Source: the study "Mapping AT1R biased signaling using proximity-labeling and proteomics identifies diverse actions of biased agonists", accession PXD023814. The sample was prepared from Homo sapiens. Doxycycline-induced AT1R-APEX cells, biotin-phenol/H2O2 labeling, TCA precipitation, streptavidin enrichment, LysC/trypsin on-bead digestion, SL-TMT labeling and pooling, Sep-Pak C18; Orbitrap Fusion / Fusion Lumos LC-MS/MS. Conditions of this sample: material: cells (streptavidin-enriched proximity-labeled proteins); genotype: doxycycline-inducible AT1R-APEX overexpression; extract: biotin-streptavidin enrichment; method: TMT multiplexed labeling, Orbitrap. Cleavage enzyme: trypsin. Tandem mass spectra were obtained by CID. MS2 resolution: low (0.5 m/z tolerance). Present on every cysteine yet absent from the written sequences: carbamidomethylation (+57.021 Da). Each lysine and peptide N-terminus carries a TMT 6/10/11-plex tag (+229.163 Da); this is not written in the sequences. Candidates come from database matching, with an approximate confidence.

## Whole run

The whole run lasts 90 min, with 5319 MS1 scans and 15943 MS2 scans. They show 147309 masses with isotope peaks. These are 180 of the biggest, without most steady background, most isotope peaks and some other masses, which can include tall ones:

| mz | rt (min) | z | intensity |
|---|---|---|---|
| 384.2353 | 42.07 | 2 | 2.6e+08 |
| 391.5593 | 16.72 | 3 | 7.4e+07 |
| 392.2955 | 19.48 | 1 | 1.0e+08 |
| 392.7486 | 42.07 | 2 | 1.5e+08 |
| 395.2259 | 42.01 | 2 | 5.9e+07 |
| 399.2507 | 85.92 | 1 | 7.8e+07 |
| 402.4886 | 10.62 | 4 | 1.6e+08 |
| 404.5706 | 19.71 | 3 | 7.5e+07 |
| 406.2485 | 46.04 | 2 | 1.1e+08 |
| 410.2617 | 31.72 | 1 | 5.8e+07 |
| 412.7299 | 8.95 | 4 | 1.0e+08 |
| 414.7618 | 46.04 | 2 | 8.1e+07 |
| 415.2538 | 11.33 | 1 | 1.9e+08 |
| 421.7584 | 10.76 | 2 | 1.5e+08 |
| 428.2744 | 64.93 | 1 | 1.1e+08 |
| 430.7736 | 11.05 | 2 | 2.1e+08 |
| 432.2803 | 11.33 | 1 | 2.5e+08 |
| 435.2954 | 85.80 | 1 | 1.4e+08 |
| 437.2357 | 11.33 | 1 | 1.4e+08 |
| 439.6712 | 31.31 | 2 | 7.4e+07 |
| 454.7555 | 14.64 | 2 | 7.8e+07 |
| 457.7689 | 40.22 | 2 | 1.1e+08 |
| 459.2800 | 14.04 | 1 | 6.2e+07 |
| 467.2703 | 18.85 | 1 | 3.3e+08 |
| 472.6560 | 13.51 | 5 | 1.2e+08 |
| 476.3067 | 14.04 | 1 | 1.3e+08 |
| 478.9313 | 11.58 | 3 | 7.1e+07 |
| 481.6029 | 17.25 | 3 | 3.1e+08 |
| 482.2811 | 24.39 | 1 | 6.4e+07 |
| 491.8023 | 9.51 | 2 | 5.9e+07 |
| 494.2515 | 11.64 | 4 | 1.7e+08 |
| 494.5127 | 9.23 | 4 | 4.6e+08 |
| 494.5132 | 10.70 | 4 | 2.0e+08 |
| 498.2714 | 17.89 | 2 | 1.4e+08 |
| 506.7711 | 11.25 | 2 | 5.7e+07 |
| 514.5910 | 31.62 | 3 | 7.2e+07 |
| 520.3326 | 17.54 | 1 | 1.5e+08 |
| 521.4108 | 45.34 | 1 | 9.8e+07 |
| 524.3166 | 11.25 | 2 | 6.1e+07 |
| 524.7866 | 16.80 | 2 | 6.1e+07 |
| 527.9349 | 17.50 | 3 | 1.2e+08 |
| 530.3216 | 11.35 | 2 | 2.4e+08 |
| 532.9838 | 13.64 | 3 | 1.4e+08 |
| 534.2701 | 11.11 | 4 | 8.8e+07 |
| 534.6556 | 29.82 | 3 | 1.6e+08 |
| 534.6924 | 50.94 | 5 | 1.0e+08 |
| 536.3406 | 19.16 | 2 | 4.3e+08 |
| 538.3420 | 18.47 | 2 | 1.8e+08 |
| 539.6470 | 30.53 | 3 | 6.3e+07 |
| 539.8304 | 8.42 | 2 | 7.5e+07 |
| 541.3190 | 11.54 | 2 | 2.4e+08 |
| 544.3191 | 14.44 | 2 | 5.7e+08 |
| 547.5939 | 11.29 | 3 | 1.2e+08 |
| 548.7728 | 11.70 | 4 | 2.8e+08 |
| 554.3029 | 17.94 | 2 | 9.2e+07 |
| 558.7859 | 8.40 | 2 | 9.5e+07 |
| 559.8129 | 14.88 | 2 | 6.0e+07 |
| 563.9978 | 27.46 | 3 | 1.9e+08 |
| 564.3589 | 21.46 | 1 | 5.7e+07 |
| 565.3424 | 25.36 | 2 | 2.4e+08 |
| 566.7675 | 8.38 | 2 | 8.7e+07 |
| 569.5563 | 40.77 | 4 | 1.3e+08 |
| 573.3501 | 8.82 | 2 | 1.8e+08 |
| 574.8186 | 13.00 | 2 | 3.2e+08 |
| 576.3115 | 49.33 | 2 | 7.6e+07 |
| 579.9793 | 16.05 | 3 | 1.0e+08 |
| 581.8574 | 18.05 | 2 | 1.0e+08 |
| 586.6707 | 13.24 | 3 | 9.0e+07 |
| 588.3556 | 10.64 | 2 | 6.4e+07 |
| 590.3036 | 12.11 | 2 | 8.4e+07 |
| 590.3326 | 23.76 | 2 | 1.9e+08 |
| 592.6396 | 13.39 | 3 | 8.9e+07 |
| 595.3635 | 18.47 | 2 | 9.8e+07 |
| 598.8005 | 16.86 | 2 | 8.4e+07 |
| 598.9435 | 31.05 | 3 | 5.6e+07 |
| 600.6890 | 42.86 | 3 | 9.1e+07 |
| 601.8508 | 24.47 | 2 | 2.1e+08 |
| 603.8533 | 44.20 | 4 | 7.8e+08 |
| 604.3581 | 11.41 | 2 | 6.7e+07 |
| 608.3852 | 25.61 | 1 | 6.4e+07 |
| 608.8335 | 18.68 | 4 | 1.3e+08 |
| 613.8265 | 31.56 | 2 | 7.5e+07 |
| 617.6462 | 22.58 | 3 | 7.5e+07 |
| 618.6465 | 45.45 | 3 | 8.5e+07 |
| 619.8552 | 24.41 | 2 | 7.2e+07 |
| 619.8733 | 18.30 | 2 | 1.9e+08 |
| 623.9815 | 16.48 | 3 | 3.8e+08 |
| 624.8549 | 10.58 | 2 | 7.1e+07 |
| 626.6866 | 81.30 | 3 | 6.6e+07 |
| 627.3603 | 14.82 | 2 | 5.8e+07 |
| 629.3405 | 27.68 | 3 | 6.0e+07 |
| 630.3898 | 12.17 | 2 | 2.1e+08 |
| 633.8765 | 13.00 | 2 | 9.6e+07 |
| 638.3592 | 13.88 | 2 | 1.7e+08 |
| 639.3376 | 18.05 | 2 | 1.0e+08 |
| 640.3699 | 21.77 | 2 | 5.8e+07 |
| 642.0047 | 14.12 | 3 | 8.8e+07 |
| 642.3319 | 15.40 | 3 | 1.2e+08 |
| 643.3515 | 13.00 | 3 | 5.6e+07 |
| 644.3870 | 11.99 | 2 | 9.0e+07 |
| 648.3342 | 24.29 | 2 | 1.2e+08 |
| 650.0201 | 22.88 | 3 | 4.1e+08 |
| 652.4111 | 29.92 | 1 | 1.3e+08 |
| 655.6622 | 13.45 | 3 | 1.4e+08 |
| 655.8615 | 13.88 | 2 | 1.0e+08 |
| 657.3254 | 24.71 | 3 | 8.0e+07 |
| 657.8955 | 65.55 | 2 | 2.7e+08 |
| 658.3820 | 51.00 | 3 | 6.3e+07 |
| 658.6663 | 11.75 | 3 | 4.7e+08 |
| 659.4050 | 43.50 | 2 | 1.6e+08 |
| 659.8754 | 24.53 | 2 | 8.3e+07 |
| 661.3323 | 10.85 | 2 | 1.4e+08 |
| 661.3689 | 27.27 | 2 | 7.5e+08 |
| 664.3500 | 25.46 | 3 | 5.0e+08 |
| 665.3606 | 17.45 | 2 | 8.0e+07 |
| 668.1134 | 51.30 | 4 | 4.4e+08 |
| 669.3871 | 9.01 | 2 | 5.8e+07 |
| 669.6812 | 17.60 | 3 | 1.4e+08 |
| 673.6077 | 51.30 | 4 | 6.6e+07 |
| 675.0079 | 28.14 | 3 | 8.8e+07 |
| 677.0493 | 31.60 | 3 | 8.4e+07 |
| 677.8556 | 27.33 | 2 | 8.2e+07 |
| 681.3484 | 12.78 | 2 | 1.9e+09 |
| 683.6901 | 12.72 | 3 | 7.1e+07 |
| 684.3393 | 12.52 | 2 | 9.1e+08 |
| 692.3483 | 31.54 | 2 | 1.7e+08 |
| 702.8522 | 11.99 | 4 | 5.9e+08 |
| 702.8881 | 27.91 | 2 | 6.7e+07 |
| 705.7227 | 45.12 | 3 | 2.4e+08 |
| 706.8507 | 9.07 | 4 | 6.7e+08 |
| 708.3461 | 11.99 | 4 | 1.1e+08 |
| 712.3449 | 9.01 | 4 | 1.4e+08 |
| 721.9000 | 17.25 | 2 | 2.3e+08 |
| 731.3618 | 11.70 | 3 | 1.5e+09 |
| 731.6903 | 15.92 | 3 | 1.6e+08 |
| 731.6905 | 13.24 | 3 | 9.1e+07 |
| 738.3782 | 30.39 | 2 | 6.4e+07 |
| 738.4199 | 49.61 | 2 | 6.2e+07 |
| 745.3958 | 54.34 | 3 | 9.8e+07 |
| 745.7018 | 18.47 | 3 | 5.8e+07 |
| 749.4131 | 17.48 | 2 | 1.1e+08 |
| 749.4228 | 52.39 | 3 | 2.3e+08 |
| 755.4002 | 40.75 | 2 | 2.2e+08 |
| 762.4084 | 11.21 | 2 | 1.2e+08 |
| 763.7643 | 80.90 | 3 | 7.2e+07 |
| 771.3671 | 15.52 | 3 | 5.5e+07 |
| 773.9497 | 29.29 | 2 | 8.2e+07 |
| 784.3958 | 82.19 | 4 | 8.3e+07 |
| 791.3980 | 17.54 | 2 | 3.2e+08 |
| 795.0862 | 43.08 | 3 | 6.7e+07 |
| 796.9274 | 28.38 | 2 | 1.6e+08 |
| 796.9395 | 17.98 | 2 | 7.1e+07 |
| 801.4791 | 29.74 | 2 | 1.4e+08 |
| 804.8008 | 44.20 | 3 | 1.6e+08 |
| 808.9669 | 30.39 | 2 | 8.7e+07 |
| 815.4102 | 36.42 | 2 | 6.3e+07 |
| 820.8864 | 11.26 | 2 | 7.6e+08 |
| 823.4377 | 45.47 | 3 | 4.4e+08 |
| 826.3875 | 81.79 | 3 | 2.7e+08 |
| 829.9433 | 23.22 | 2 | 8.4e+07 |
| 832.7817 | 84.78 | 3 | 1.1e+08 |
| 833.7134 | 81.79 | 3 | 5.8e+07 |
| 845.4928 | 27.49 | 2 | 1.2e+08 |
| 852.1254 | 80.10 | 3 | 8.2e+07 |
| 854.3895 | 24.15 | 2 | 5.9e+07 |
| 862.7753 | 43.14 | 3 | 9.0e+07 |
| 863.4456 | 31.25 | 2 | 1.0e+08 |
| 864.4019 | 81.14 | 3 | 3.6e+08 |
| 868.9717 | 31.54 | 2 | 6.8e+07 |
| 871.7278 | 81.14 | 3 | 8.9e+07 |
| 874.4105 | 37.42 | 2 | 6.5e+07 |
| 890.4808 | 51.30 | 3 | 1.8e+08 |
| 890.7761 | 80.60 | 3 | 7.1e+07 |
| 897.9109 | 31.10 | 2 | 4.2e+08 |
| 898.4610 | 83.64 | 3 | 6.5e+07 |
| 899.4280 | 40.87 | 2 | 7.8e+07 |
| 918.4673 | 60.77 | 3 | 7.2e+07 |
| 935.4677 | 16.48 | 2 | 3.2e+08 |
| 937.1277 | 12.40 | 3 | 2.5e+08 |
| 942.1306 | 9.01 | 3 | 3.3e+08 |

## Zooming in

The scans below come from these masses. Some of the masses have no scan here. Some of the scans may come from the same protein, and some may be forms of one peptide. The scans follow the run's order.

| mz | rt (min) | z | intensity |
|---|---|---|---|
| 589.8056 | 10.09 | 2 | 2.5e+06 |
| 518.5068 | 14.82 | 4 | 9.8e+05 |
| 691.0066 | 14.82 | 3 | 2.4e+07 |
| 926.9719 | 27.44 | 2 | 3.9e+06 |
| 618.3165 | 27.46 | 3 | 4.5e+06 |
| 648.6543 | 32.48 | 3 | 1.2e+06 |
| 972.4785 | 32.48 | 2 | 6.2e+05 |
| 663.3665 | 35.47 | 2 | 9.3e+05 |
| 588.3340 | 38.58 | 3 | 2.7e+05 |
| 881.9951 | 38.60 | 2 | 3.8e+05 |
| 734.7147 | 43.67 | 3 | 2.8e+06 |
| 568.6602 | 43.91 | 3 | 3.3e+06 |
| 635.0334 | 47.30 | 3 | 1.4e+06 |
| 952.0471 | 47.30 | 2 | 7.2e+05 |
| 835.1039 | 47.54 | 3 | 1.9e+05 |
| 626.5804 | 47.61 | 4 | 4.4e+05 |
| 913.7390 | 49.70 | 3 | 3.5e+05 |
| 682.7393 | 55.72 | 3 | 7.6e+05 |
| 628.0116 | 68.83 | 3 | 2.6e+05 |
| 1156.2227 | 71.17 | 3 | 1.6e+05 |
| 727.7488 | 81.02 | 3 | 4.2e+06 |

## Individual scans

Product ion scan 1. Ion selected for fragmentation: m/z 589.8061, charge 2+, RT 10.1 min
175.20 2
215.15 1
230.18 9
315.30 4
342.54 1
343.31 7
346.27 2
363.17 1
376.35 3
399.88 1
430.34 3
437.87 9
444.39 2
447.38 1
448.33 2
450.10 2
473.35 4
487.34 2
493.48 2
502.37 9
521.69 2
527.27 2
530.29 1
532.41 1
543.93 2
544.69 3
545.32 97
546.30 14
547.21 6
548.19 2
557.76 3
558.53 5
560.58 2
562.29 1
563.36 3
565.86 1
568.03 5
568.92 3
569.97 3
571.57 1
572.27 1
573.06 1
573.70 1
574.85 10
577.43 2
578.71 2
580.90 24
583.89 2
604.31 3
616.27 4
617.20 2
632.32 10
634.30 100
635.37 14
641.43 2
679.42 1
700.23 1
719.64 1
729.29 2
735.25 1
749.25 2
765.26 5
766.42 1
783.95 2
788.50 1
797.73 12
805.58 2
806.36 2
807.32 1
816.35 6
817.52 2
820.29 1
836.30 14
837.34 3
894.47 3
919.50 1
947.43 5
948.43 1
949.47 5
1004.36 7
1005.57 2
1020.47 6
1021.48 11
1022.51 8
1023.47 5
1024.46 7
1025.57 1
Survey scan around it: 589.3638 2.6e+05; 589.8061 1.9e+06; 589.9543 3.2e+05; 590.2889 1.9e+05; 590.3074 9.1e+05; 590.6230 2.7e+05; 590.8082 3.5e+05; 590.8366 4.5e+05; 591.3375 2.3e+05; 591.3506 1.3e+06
What each peak is:
| m/z | ion |
|---|---|
| 175.20 | y1 +R |
| 634.30 | y6 |
| 749.25 | y7 +D |
| 836.30 | y8 +S |
| 343.31 | b1 +L |
| 430.34 | b2 +S |
| 545.32 | b3 +D |
| 632.32 | b4 +S |
| 729.29 | b5 +P |
| 816.35 | b6 +S |
| 947.43 | b7 +M |
| 1004.36 | b8 +G |
| 616.27 | y6-H2O |
| 527.27 | b3-H2O |
| 315.30 | a1 |
| 604.31 | a4 |
| 580.90 | precursor-H2O 2+ |
| 546.30 | b3 isotope |
| 635.37 | y6 isotope |
| 817.52 | b6 isotope |
| 837.34 | y8 isotope |
| 948.43 | b7 isotope |
Possible peptides:
1) LSDSPSMGR: almost certain

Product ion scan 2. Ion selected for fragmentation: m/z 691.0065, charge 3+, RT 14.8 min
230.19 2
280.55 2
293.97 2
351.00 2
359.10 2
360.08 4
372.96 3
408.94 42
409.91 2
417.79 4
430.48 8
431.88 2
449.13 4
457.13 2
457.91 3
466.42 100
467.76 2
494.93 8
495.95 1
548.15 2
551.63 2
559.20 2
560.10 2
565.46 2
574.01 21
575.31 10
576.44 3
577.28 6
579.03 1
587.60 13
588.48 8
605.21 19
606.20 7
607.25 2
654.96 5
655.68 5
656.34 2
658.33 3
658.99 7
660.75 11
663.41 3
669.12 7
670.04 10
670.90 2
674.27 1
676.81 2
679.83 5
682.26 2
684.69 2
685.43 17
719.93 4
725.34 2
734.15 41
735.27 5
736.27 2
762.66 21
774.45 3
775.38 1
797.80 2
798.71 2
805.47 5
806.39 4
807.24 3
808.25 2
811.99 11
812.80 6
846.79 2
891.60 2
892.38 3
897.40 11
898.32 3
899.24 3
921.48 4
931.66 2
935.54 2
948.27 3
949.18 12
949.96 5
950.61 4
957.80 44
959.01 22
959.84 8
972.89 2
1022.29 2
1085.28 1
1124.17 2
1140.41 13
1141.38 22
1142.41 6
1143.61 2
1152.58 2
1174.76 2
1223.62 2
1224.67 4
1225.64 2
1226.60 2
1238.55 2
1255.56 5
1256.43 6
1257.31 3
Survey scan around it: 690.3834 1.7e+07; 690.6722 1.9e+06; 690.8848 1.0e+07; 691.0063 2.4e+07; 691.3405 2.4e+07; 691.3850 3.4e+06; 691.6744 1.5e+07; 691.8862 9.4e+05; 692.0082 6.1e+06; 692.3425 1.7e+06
What each peak is:
| m/z | ion |
|---|---|
| 605.21 | y5 |
| 897.40 | y7 +YE |
| 1140.41 | y9 +GW |
| 1255.56 | y10 +D |
| 408.94 | b3 2+ +KND |
| 466.42 | b4 2+ +D |
| 494.93 | b5 2+ +G |
| 762.66 | b9 2+ |
| 811.99 | b10 2+ +V |
| 949.18 | b12 2+ +CN |
| 587.60 | b6 2+ or b1 |
| 660.75 | b7-NH3 2+ or b7-H2O 2+ |
| 734.15 | y6 or b8 2+ |
| 606.20 | y5 isotope |
| 898.32 | y7 isotope |
Possible peptides:
1) KNDDGWYEGVCNR: almost certain

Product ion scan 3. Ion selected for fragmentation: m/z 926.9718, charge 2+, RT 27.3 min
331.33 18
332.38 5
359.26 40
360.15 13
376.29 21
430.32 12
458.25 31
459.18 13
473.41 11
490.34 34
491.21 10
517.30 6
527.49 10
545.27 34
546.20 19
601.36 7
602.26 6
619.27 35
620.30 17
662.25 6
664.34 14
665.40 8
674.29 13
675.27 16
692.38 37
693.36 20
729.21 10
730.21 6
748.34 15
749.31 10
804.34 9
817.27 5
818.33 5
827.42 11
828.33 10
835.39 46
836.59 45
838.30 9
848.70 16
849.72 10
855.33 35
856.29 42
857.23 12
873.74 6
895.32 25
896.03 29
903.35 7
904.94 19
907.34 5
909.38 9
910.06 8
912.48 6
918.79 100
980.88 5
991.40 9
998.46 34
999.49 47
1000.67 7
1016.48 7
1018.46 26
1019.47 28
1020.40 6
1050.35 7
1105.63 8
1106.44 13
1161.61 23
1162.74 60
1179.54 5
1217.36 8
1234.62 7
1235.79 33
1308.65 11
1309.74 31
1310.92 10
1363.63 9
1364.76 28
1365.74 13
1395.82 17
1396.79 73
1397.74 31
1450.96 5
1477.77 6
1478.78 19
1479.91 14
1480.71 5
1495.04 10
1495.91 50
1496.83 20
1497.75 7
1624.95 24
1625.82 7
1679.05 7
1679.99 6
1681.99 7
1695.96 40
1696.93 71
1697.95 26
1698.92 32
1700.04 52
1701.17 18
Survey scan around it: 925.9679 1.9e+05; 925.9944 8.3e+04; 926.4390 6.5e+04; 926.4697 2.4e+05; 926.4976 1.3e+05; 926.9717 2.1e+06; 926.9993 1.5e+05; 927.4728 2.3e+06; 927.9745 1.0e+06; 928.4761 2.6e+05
What each peak is:
| m/z | ion |
|---|---|
| 376.29 | y1 +K |
| 490.34 | y2 +N |
| 619.27 | y3 +E |
| 748.34 | y4 +E |
| 835.39 | y5 +S |
| 998.46 | y6 +Y |
| 1161.61 | y7 +Y |
| 1308.65 | y8 +F |
| 359.26 | b1 +E |
| 458.25 | b2 +V |
| 545.27 | b3 +S |
| 692.38 | b4 +F |
| 855.33 | b5 +Y |
| 1018.46 | b6 +Y |
| 1105.63 | b7 +S |
| 1234.62 | b8 +E |
| 1363.63 | b9 +E |
| 601.36 | y3-H2O |
| 817.27 | y5-H2O |
| 818.33 | y5-NH3 |
| 674.29 | b4-H2O |
| 331.33 | a1 |
| 430.32 | a2 |
| 517.30 | a3 |
| 664.34 | a4 |
| 827.42 | a5 |
| 360.15 | b1 isotope |
| 491.21 | y2 isotope |
| 620.30 | y3 isotope |
| 693.36 | b4 isotope |
| 749.31 | y4 isotope |
Possible peptides:
1) EVSFYYSEENK: almost certain

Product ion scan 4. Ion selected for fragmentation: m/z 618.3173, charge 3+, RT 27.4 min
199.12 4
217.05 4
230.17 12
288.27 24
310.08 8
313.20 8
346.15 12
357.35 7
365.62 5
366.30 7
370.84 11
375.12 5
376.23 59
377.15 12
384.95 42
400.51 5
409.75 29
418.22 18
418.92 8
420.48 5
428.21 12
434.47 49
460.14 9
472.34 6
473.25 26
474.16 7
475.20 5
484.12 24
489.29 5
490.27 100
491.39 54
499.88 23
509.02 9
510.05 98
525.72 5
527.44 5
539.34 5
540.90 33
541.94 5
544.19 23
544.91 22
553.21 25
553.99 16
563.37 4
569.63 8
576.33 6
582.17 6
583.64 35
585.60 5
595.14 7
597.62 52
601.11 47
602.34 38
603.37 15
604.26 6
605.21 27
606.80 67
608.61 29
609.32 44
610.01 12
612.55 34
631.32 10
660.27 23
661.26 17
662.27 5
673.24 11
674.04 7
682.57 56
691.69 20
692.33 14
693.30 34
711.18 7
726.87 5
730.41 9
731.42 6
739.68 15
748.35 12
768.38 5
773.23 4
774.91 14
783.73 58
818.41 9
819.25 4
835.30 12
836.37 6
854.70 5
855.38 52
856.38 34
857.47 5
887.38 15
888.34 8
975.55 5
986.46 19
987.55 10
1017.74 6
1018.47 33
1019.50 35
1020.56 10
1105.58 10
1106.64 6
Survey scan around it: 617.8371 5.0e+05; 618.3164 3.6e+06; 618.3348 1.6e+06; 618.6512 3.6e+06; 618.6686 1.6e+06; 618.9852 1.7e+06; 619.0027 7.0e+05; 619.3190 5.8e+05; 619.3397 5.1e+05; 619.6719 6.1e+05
Same neutral mass as scan 3, at another charge and at about the same time. Shared peaks include scan 3's b4, b5, b6, b7, y1, y2, y4 and y5.
What each peak is:
| m/z | ion |
|---|---|
| 376.23 | y1 +K |
| 490.27 | y2 +N |
| 748.35 | y4 +EE |
| 835.30 | y5 +S |
| 418.22 | y5 2+ |
| 499.88 | y6 2+ +Y |
| 692.33 | b4 |
| 855.38 | b5 +Y |
| 428.21 | b5 2+ |
| 1018.47 | b6 +Y |
| 510.05 | b6 2+ |
| 1105.58 | b7 +S |
| 553.21 | b7 2+ |
| 682.57 | b9 2+ +EE |
| 472.34 | y2-H2O |
| 473.25 | y2-NH3 |
| 544.19 | b7-H2O 2+ |
| 673.24 | b9-H2O 2+ |
| 730.41 | b10-H2O 2+ or y4-H2O |
| 612.55 | precursor-H2O 3+ |
| 377.15 | y1 isotope |
| 474.16 | y2-NH3 isotope |
| 836.37 | y5 isotope |
| 856.38 | b5 isotope |
| 1106.64 | b7 isotope |
Possible peptides:
1) EVSFYYSEENK: almost certain

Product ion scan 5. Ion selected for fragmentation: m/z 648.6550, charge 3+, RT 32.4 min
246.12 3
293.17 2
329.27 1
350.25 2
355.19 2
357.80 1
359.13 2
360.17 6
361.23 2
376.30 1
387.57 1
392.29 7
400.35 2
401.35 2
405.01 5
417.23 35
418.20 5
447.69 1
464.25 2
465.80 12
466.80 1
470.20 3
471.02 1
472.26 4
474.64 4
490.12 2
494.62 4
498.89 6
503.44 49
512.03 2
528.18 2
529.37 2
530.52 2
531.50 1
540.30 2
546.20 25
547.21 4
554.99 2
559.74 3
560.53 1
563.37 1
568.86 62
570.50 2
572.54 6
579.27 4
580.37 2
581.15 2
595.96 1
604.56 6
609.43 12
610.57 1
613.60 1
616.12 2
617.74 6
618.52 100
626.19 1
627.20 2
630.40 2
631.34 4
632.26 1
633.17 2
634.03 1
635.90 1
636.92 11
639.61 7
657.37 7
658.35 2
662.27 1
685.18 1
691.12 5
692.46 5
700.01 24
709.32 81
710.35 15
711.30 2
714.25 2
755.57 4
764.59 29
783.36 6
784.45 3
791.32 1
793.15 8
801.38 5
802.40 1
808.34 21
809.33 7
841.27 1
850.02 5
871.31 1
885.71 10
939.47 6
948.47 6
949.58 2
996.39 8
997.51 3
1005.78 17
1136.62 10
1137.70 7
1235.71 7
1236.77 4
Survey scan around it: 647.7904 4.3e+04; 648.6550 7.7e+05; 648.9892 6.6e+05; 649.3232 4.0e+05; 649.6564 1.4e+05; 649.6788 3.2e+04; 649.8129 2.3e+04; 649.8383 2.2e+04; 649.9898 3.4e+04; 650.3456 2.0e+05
What each peak is:
| m/z | ion |
|---|---|
| 246.12 | y2 +AR |
| 360.17 | y3 +N |
| 417.23 | y4 +G |
| 546.20 | y5 +E |
| 709.32 | y6 +Y |
| 808.34 | y7 +V |
| 939.47 | y8 +M |
| 470.20 | y8 2+ |
| 996.39 | y9 +G |
| 498.89 | y9 2+ |
| 572.54 | y10 2+ +F |
| 359.13 | b1 +E |
| 472.26 | b2 +L |
| 529.37 | b3 +G |
| 657.37 | b4 +Q |
| 714.25 | b5 +G |
| 801.38 | b6 +S |
| 948.47 | b7 +F |
| 1005.78 | b8 +G |
| 503.44 | b8 2+ |
| 1136.62 | b9 +M |
| 568.86 | b9 2+ |
| 1235.71 | b10 +V |
| 618.52 | b10 2+ |
| 700.01 | b11 2+ +Y |
| 764.59 | b12 2+ +E |
| 850.02 | b14 2+ +GN |
| 885.71 | b15 2+ +A |
| 783.36 | b6-H2O |
| 609.43 | b10-H2O 2+ |
| 361.23 | y3 isotope |
| 418.20 | y4 isotope |
| 547.21 | y5 isotope |
| 658.35 | b4 isotope |
| 710.35 | y6 isotope |
| 784.45 | b6-H2O isotope |
| 802.40 | b6 isotope |
| 809.33 | y7 isotope |
| 949.58 | b7 isotope |
| 997.51 | y9 isotope |
| 1137.70 | b9 isotope |
| 1236.77 | b10 isotope |
Possible peptides:
1) ELGQGSFGMVYEGNAR: almost certain

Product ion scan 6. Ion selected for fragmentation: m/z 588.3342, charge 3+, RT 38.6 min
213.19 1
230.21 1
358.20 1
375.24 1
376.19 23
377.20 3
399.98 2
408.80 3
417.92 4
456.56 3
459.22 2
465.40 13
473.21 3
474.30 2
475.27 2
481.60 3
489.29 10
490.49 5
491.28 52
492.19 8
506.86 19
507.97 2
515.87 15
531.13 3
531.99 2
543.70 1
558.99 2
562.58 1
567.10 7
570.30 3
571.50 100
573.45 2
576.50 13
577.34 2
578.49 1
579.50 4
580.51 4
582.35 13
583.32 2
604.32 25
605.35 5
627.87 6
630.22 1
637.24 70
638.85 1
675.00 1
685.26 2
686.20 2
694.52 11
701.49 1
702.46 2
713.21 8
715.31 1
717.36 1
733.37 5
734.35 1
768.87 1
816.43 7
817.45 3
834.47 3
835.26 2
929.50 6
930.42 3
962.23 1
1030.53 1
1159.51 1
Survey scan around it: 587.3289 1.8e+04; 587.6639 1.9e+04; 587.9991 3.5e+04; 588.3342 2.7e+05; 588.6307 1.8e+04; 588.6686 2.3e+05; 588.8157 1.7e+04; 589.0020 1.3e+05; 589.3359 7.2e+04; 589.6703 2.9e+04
What each peak is:
| m/z | ion |
|---|---|
| 376.19 | y1 +K |
| 491.28 | y2 +D |
| 604.32 | y3 +L |
| 733.37 | y4 +E |
| 834.47 | y5 +T |
| 417.92 | y5 2+ |
| 929.50 | b7 |
| 1030.53 | b8 +T |
| 515.87 | b8 2+ |
| 637.24 | b10 2+ +EL |
| 694.52 | b11 2+ +D |
| 473.21 | y2-H2O |
| 506.86 | b8-H2O 2+ |
| 571.50 | b9-H2O 2+ |
| 627.87 | b10-H2O 2+ |
| 465.40 | b7 2+ or y6-H2O 2+ |
| 582.35 | precursor-H2O 3+ |
| 377.20 | y1 isotope |
| 492.19 | y2 isotope |
| 605.35 | y3 isotope |
| 734.35 | y4 isotope |
| 930.42 | b7 isotope |
Possible peptides:
1) PESSSVLTELDK: almost certain

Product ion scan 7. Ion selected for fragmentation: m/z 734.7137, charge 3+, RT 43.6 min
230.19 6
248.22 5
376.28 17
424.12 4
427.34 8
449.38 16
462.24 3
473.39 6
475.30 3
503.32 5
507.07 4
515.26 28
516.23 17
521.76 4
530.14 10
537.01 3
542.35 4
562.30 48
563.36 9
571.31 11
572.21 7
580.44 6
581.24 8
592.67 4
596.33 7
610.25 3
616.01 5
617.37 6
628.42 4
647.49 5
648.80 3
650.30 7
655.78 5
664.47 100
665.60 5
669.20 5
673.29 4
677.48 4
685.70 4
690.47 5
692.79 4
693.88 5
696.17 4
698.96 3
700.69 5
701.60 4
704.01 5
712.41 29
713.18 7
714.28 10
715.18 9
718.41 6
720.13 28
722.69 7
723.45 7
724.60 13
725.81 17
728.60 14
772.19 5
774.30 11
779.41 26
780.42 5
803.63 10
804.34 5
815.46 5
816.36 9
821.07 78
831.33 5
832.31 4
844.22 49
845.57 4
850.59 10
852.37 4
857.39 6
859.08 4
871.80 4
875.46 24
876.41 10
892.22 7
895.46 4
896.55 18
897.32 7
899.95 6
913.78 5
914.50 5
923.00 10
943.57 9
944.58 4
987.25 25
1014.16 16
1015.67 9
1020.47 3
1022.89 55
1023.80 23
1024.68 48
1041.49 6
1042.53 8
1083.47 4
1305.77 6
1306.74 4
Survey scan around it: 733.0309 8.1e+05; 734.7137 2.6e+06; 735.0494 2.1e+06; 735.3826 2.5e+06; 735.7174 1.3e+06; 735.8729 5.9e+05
What each peak is: none made
Possible peptides: unidentified

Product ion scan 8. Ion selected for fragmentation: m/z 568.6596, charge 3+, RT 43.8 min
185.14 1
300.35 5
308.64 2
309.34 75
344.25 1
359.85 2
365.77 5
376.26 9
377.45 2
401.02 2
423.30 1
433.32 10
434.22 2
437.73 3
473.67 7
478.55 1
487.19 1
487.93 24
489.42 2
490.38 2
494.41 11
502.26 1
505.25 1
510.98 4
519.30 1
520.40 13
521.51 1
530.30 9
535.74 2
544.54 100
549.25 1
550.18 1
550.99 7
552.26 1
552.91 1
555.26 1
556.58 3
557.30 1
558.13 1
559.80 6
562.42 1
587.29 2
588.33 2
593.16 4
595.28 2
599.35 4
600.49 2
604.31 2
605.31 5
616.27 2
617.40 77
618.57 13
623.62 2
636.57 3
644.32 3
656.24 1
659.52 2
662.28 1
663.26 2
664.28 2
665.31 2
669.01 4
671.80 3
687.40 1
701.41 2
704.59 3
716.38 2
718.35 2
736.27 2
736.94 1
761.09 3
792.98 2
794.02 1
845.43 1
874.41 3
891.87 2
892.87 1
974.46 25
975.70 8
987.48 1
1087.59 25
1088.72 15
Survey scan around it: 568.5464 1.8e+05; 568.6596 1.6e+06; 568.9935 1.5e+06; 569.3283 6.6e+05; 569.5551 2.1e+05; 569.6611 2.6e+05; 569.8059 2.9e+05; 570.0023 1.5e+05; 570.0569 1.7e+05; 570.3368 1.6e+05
What each peak is:
| m/z | ion |
|---|---|
| 376.26 | y1 +K |
| 433.32 | y2 +G |
| 520.40 | y3 +S |
| 617.40 | y4 +P |
| 309.34 | y4 2+ |
| 365.77 | y5 2+ +I |
| 559.80 | y8 2+ +EEE |
| 716.38 | b4 |
| 974.46 | b6 +EE |
| 487.93 | b6 2+ |
| 1087.59 | b7 +I |
| 544.54 | b7 2+ |
| 636.57 | b9 2+ +PS |
| 599.35 | y4-H2O |
| 377.45 | y1 isotope |
| 434.22 | y2 isotope |
| 521.51 | y3 isotope |
| 600.49 | y4-H2O isotope |
| 618.57 | y4 isotope |
| 1088.72 | b7 isotope |
Possible peptides:
1) MLLEEEIPSGK: almost certain

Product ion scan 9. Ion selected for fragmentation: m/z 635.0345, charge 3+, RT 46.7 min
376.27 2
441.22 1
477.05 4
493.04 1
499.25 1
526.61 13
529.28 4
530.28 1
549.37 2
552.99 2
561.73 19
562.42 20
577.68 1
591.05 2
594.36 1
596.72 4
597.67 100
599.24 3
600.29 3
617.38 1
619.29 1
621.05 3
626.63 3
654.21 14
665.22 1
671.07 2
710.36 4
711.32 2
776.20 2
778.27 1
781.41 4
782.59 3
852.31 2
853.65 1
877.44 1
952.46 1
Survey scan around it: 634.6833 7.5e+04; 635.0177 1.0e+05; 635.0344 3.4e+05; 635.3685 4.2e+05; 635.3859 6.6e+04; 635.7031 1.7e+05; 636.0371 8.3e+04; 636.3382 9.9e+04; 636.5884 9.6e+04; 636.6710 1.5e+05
What each peak is:
| m/z | ion |
|---|---|
| 710.36 | y6 |
| 781.41 | y7 +A |
| 852.31 | y8 +A |
| 529.28 | b3 +GLE |
| 952.46 | b8 |
| 526.61 | b9 2+ +V |
| 561.73 | b10 2+ +A |
| 597.67 | b11 2+ +A |
| 654.21 | b12 2+ +L |
| 552.99 | b10-H2O 2+ |
| 530.28 | b3 isotope |
| 711.32 | y6 isotope |
Possible peptides:
1) GLEPSPAAVAALPPEVR: highly likely

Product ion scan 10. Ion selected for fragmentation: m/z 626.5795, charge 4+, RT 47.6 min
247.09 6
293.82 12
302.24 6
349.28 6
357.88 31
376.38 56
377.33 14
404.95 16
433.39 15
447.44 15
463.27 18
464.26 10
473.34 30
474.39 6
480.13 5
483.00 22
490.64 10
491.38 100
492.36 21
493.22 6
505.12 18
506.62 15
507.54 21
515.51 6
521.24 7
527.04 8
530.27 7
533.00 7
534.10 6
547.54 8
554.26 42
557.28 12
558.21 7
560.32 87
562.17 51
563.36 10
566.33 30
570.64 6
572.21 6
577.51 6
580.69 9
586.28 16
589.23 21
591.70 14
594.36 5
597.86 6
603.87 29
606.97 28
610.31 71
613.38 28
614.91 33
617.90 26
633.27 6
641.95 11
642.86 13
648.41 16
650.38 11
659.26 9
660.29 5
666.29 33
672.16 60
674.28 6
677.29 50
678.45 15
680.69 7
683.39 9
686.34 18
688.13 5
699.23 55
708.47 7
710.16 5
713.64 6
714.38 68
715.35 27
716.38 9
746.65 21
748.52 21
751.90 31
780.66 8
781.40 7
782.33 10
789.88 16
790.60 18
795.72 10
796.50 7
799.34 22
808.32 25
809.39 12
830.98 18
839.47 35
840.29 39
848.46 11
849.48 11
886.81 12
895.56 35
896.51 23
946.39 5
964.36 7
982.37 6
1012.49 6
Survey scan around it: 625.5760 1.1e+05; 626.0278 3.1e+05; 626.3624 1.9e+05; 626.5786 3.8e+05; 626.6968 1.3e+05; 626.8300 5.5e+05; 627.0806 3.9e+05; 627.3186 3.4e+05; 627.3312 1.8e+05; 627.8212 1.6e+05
What each peak is:
| m/z | ion |
|---|---|
| 376.38 | y1 +K |
| 491.38 | y2 +D |
| 562.17 | y3 +A |
| 677.29 | y4 +D |
| 808.32 | y5 +M |
| 554.26 | y8 2+ +VTV |
| 648.41 | y10 2+ +GM |
| 746.65 | y12 2+ +PV |
| 895.56 | y15 2+ +PNS |
| 586.28 | b3 +ENL |
| 714.38 | b4 +Q |
| 1012.49 | b7 +PNS |
| 633.27 | b10 2+ +PVG |
| 699.23 | b11 2+ +M |
| 748.52 | b12 2+ +V |
| 848.46 | b14 2+ +TV |
| 839.47 | b14-H2O 2+ |
| 473.34 | b2 or y2-H2O |
| 789.88 | y13 2+ or b13-H2O 2+ |
| 377.33 | y1 isotope |
| 492.36 | y2 isotope |
| 563.36 | y3 isotope |
| 678.45 | y4 isotope |
| 715.35 | b4 isotope |
| 809.39 | y5 isotope |
Possible peptides:
1) ENLQPNSPVGMVTVMDADK: almost certain

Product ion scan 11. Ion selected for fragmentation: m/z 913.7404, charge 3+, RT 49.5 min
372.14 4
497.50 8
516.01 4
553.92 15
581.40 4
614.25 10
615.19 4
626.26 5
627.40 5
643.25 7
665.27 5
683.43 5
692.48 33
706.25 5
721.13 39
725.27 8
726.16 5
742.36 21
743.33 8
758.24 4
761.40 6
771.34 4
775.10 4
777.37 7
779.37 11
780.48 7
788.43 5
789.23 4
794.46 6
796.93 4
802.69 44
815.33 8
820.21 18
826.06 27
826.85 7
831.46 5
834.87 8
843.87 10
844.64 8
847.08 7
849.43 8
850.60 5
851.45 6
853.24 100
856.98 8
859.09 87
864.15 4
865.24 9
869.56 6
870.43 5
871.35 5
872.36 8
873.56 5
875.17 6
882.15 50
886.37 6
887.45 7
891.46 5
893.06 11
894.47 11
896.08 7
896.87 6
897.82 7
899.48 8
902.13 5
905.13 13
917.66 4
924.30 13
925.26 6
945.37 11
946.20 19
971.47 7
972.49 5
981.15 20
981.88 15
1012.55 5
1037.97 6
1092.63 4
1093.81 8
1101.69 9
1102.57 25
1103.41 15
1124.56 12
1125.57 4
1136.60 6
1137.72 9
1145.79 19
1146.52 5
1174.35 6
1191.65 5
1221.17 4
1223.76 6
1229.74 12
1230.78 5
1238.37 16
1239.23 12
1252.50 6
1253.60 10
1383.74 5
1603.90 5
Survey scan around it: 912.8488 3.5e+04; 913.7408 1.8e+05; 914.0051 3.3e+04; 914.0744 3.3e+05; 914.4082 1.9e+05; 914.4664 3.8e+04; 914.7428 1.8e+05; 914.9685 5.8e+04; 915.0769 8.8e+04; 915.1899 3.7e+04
What each peak is:
| m/z | ion |
|---|---|
| 665.27 | y6 |
| 779.37 | y7 +N |
| 706.25 | b4 |
| 924.30 | b6 +SM |
| 1124.56 | b8 +SL |
| 1252.50 | b9 +Q |
| 1383.74 | b10 +M |
| 692.48 | b10 2+ |
| 721.13 | b11 2+ +G |
| 802.69 | b12 2+ +Y |
| 853.24 | b13 2+ +T |
| 945.37 | b15 2+ +QG |
| 981.15 | b16 2+ +A |
| 1037.97 | b17 2+ +N |
| 1145.79 | b19 2+ +QS |
| 1238.37 | b21 2+ +GQ |
| 761.40 | y7-H2O |
| 843.87 | b13-H2O 2+ |
| 780.48 | y7 isotope |
| 925.26 | b6 isotope |
| 1125.57 | b8 isotope |
Possible peptides:
1) CDNSSMSLQMGYTQGANQSGQVF: highly likely

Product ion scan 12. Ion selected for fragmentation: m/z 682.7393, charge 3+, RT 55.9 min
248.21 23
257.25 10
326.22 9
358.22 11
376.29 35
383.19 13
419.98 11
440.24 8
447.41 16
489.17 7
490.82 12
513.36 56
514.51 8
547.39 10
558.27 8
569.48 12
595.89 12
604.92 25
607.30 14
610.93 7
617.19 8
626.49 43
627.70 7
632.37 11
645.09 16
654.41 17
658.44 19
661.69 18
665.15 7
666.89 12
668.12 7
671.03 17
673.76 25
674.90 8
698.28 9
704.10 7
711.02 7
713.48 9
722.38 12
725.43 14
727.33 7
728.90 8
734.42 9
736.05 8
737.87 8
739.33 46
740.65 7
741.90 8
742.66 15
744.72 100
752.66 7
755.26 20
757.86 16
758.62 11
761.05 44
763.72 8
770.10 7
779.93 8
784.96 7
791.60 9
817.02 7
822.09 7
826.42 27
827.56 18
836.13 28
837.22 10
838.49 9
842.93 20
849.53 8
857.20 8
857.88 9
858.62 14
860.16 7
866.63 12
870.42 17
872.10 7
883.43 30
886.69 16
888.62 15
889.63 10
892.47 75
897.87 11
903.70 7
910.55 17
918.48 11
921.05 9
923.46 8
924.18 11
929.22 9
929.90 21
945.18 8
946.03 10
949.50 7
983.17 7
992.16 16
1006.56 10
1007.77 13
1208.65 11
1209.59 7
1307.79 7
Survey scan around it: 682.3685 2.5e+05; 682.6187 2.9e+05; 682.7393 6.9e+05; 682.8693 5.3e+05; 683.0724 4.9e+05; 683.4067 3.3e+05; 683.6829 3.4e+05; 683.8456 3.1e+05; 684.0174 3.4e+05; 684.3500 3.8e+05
What each peak is:
| m/z | ion |
|---|---|
| 376.29 | y1 +K |
| 513.36 | y2 +H |
| 257.25 | y2 2+ |
| 626.49 | y3 +I |
| 838.49 | y5 +VI |
| 419.98 | y5 2+ |
| 610.93 | y9 2+ |
| 739.33 | y11 2+ +EQ |
| 440.24 | b2 +PI |
| 569.48 | b3 +E |
| 826.42 | b5 +EQ |
| 883.43 | b6 +G |
| 490.82 | b7 2+ +P |
| 547.39 | b8 2+ +L |
| 1208.65 | b9 +D |
| 604.92 | b9 2+ |
| 1307.79 | b10 +V |
| 654.41 | b10 2+ |
| 711.02 | b11 2+ +I |
| 836.13 | b13 2+ +IH |
| 358.22 | y1-H2O |
| 595.89 | b9-H2O 2+ |
| 514.51 | y2 isotope |
| 827.56 | b5 isotope |
| 1209.59 | b9 isotope |
Possible peptides:
1) PIEEQGPLDVIIHK: almost certain

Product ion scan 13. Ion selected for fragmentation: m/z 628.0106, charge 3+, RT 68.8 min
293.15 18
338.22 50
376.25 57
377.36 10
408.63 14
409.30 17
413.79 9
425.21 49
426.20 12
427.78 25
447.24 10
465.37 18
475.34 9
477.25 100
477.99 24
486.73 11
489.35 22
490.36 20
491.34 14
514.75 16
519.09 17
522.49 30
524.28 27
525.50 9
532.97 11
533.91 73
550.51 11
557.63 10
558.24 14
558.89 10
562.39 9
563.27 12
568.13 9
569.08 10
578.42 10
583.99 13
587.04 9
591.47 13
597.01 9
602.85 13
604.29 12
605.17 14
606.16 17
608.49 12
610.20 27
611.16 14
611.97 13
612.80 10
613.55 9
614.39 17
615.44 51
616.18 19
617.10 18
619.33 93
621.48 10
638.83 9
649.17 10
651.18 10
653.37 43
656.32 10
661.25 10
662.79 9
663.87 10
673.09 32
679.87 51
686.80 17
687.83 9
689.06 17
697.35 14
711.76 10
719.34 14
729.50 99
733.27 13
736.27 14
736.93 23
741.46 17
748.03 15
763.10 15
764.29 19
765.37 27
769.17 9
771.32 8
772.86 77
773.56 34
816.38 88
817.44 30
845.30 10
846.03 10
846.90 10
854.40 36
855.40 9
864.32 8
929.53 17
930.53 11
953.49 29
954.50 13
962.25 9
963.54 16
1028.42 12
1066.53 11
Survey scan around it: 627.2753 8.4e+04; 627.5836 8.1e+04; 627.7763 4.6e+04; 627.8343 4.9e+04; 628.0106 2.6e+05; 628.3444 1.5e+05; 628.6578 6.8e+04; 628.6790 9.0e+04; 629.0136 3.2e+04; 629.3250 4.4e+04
What each peak is:
| m/z | ion |
|---|---|
| 338.22 | y2 +YR |
| 425.21 | y3 +S |
| 524.28 | y4 +V |
| 653.37 | y5 +E |
| 816.38 | y6 +Y |
| 929.53 | y7 +L |
| 465.37 | y7 2+ |
| 514.75 | y8 2+ +V |
| 656.32 | y11 2+ +GLI |
| 741.46 | b5 |
| 953.49 | b7 +IV |
| 477.25 | b7 2+ |
| 533.91 | b8 2+ +L |
| 615.44 | b9 2+ +Y |
| 679.87 | b10 2+ +E |
| 729.50 | b11 2+ +V |
| 772.86 | b12 2+ +S |
| 854.40 | b6 or b13 2+ |
| 426.20 | y3 isotope |
| 817.44 | y6 isotope |
| 930.53 | y7 isotope |
| 954.50 | b7 isotope |
Possible peptides:
1) EPN[Deamidated]GLIVLYEVSYR: highly likely

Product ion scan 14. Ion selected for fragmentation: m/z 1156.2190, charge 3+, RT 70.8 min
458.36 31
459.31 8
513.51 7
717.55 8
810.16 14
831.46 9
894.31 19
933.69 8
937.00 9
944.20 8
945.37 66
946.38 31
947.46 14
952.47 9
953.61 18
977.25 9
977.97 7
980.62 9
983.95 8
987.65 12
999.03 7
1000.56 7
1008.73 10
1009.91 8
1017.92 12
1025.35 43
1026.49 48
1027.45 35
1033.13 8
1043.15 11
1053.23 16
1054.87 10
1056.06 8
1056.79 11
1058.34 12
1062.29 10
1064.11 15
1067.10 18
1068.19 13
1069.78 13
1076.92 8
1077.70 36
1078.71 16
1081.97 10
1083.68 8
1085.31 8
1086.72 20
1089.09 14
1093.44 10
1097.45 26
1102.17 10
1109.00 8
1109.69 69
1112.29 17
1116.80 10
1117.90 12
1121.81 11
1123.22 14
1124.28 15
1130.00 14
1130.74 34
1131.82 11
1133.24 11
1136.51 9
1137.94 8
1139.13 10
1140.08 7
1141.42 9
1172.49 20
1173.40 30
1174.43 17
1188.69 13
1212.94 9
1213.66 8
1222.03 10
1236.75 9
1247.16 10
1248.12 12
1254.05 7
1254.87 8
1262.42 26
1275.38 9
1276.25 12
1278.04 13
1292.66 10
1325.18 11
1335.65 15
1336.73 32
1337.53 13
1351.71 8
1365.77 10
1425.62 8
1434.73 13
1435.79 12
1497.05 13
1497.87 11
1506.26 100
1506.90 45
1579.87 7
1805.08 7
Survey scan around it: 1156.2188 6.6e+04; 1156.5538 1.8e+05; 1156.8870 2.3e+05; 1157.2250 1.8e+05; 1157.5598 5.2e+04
What each peak is:
| m/z | ion |
|---|---|
| 458.36 | y4 |
| 1025.35 | y9 |
| 513.51 | y9 2+ |
| 1172.49 | y10 +F |
| 1335.65 | y11 +Y |
| 1434.73 | y12 +V |
| 1017.92 | y18 2+ |
| 831.46 | b6 |
| 945.37 | b7 +N |
| 952.47 | b16 2+ |
| 1139.13 | b19-H2O 2+ |
| 459.31 | y4 isotope |
| 946.38 | b7 isotope |
| 1435.79 | y12 isotope |
Possible peptides:
1) VGDTNDNPPM[Oxidation]FGQSVVEVYFPENNIPGER: highly likely

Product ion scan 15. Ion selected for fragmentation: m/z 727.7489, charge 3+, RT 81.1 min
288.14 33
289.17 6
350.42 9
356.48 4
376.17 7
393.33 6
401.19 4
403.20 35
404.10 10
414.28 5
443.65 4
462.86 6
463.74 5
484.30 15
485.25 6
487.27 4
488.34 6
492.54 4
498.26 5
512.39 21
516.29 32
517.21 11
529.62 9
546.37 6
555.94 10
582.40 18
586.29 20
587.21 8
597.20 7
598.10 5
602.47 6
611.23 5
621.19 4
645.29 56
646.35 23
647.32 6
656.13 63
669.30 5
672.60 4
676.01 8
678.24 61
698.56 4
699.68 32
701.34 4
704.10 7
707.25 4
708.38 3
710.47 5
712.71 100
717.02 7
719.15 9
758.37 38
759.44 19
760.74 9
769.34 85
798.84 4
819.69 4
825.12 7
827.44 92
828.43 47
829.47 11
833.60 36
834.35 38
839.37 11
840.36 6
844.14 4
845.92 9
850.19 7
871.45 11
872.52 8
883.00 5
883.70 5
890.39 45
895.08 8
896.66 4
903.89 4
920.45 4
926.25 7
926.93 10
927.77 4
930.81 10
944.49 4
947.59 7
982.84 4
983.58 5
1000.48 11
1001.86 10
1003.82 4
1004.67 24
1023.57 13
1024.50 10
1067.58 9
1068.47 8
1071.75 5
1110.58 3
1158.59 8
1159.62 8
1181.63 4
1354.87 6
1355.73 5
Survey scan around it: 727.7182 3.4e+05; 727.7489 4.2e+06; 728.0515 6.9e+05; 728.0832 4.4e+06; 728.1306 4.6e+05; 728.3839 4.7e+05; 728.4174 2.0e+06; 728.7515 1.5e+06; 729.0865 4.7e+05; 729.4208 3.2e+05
What each peak is:
| m/z | ion |
|---|---|
| 288.14 | y2 +IR |
| 403.20 | y3 +D |
| 516.29 | y4 +L |
| 645.29 | y5 +E |
| 758.37 | y6 +L |
| 871.45 | y7 +L |
| 1000.48 | y8 +E |
| 1158.59 | y10 +SA |
| 678.24 | y12 2+ +PV |
| 487.27 | b2 +EQ |
| 586.29 | b3 +V |
| 350.42 | b4 2+ +L |
| 827.44 | b5 +Q |
| 1023.57 | b7 +PV |
| 512.39 | b7 2+ |
| 1110.58 | b8 +S |
| 555.94 | b8 2+ |
| 1181.63 | b9 +A |
| 656.13 | b10 2+ +E |
| 712.71 | b11 2+ +L |
| 769.34 | b12 2+ +L |
| 833.60 | b13 2+ +E |
| 890.39 | b14 2+ +L |
| 947.59 | b15 2+ +D |
| 498.26 | y4-H2O |
| 582.40 | b9-H2O 2+ |
| 404.10 | y3 isotope |
| 517.21 | y4 isotope |
| 587.21 | b3 isotope |
| 646.35 | y5 isotope |
| 759.44 | y6 isotope |
| 828.43 | b5 isotope |
| 872.52 | y7 isotope |
| 1024.50 | b7 isotope |
Possible peptides:
1) EQVLQPVSAELLELDIR: almost certain

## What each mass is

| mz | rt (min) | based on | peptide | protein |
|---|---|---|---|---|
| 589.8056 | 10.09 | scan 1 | LSDSPSMGR | PCDH7 |
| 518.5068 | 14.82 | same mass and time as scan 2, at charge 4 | KNDDGWYEGVCNR | ABI1 |
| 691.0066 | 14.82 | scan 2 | KNDDGWYEGVCNR | ABI1 |
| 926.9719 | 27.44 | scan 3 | EVSFYYSEENK | IGF1R |
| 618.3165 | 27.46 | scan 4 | EVSFYYSEENK | IGF1R |
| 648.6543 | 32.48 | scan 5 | ELGQGSFGMVYEGNAR | INSR |
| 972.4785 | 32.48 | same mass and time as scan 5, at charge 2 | ELGQGSFGMVYEGNAR | INSR |
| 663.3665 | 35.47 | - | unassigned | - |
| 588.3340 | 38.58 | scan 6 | PESSSVLTELDK | ITPK1 |
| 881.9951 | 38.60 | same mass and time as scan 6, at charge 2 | PESSSVLTELDK | ITPK1 |
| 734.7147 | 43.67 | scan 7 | unassigned | - |
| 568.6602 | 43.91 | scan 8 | MLLEEEIPSGK | ABI1 |
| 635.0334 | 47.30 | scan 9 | GLEPSPAAVAALPPEVR | DIP2B |
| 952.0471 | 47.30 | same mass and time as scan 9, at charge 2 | GLEPSPAAVAALPPEVR | DIP2B |
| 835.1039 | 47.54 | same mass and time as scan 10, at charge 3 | ENLQPNSPVGMVTVMDADK | PCDH7 |
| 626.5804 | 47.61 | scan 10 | ENLQPNSPVGMVTVMDADK | PCDH7 |
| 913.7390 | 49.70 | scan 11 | CDNSSMSLQMGYTQGANQSGQVF | CNN2 |
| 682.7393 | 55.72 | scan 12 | PIEEQGPLDVIIHK | ITPK1 |
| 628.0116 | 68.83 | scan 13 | EPN[Deamidated]GLIVLYEVSYR | INSR |
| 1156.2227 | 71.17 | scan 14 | VGDTNDNPPM[Oxidation]FGQSVVEVYFPENNIPGER | PCDH7 |
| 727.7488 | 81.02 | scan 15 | EQVLQPVSAELLELDIR | GNL1 |

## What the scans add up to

- Scans 1, 10 and 14: 3 peptides of Protocadherin-7 (PCDH7, O60245). These scans cover residues 525-553, 650-668 and 971-979 of its 1069 residues.
- Scans 2 and 8: 2 peptides of Abl interactor 1 (ABI1, Q8IZP0). These scans cover residues 6-16 and 478-490 of its 508 residues.
- Scans 5 and 13: 2 peptides of Insulin receptor (INSR, P06213). These scans cover residues 876-889 and 1028-1043 of its 1382 residues.
- Scans 6 and 12: 2 peptides of Inositol-tetrakisphosphate 1-kinase (ITPK1, Q13572). These scans cover residues 46-59 and 238-249 of its 414 residues.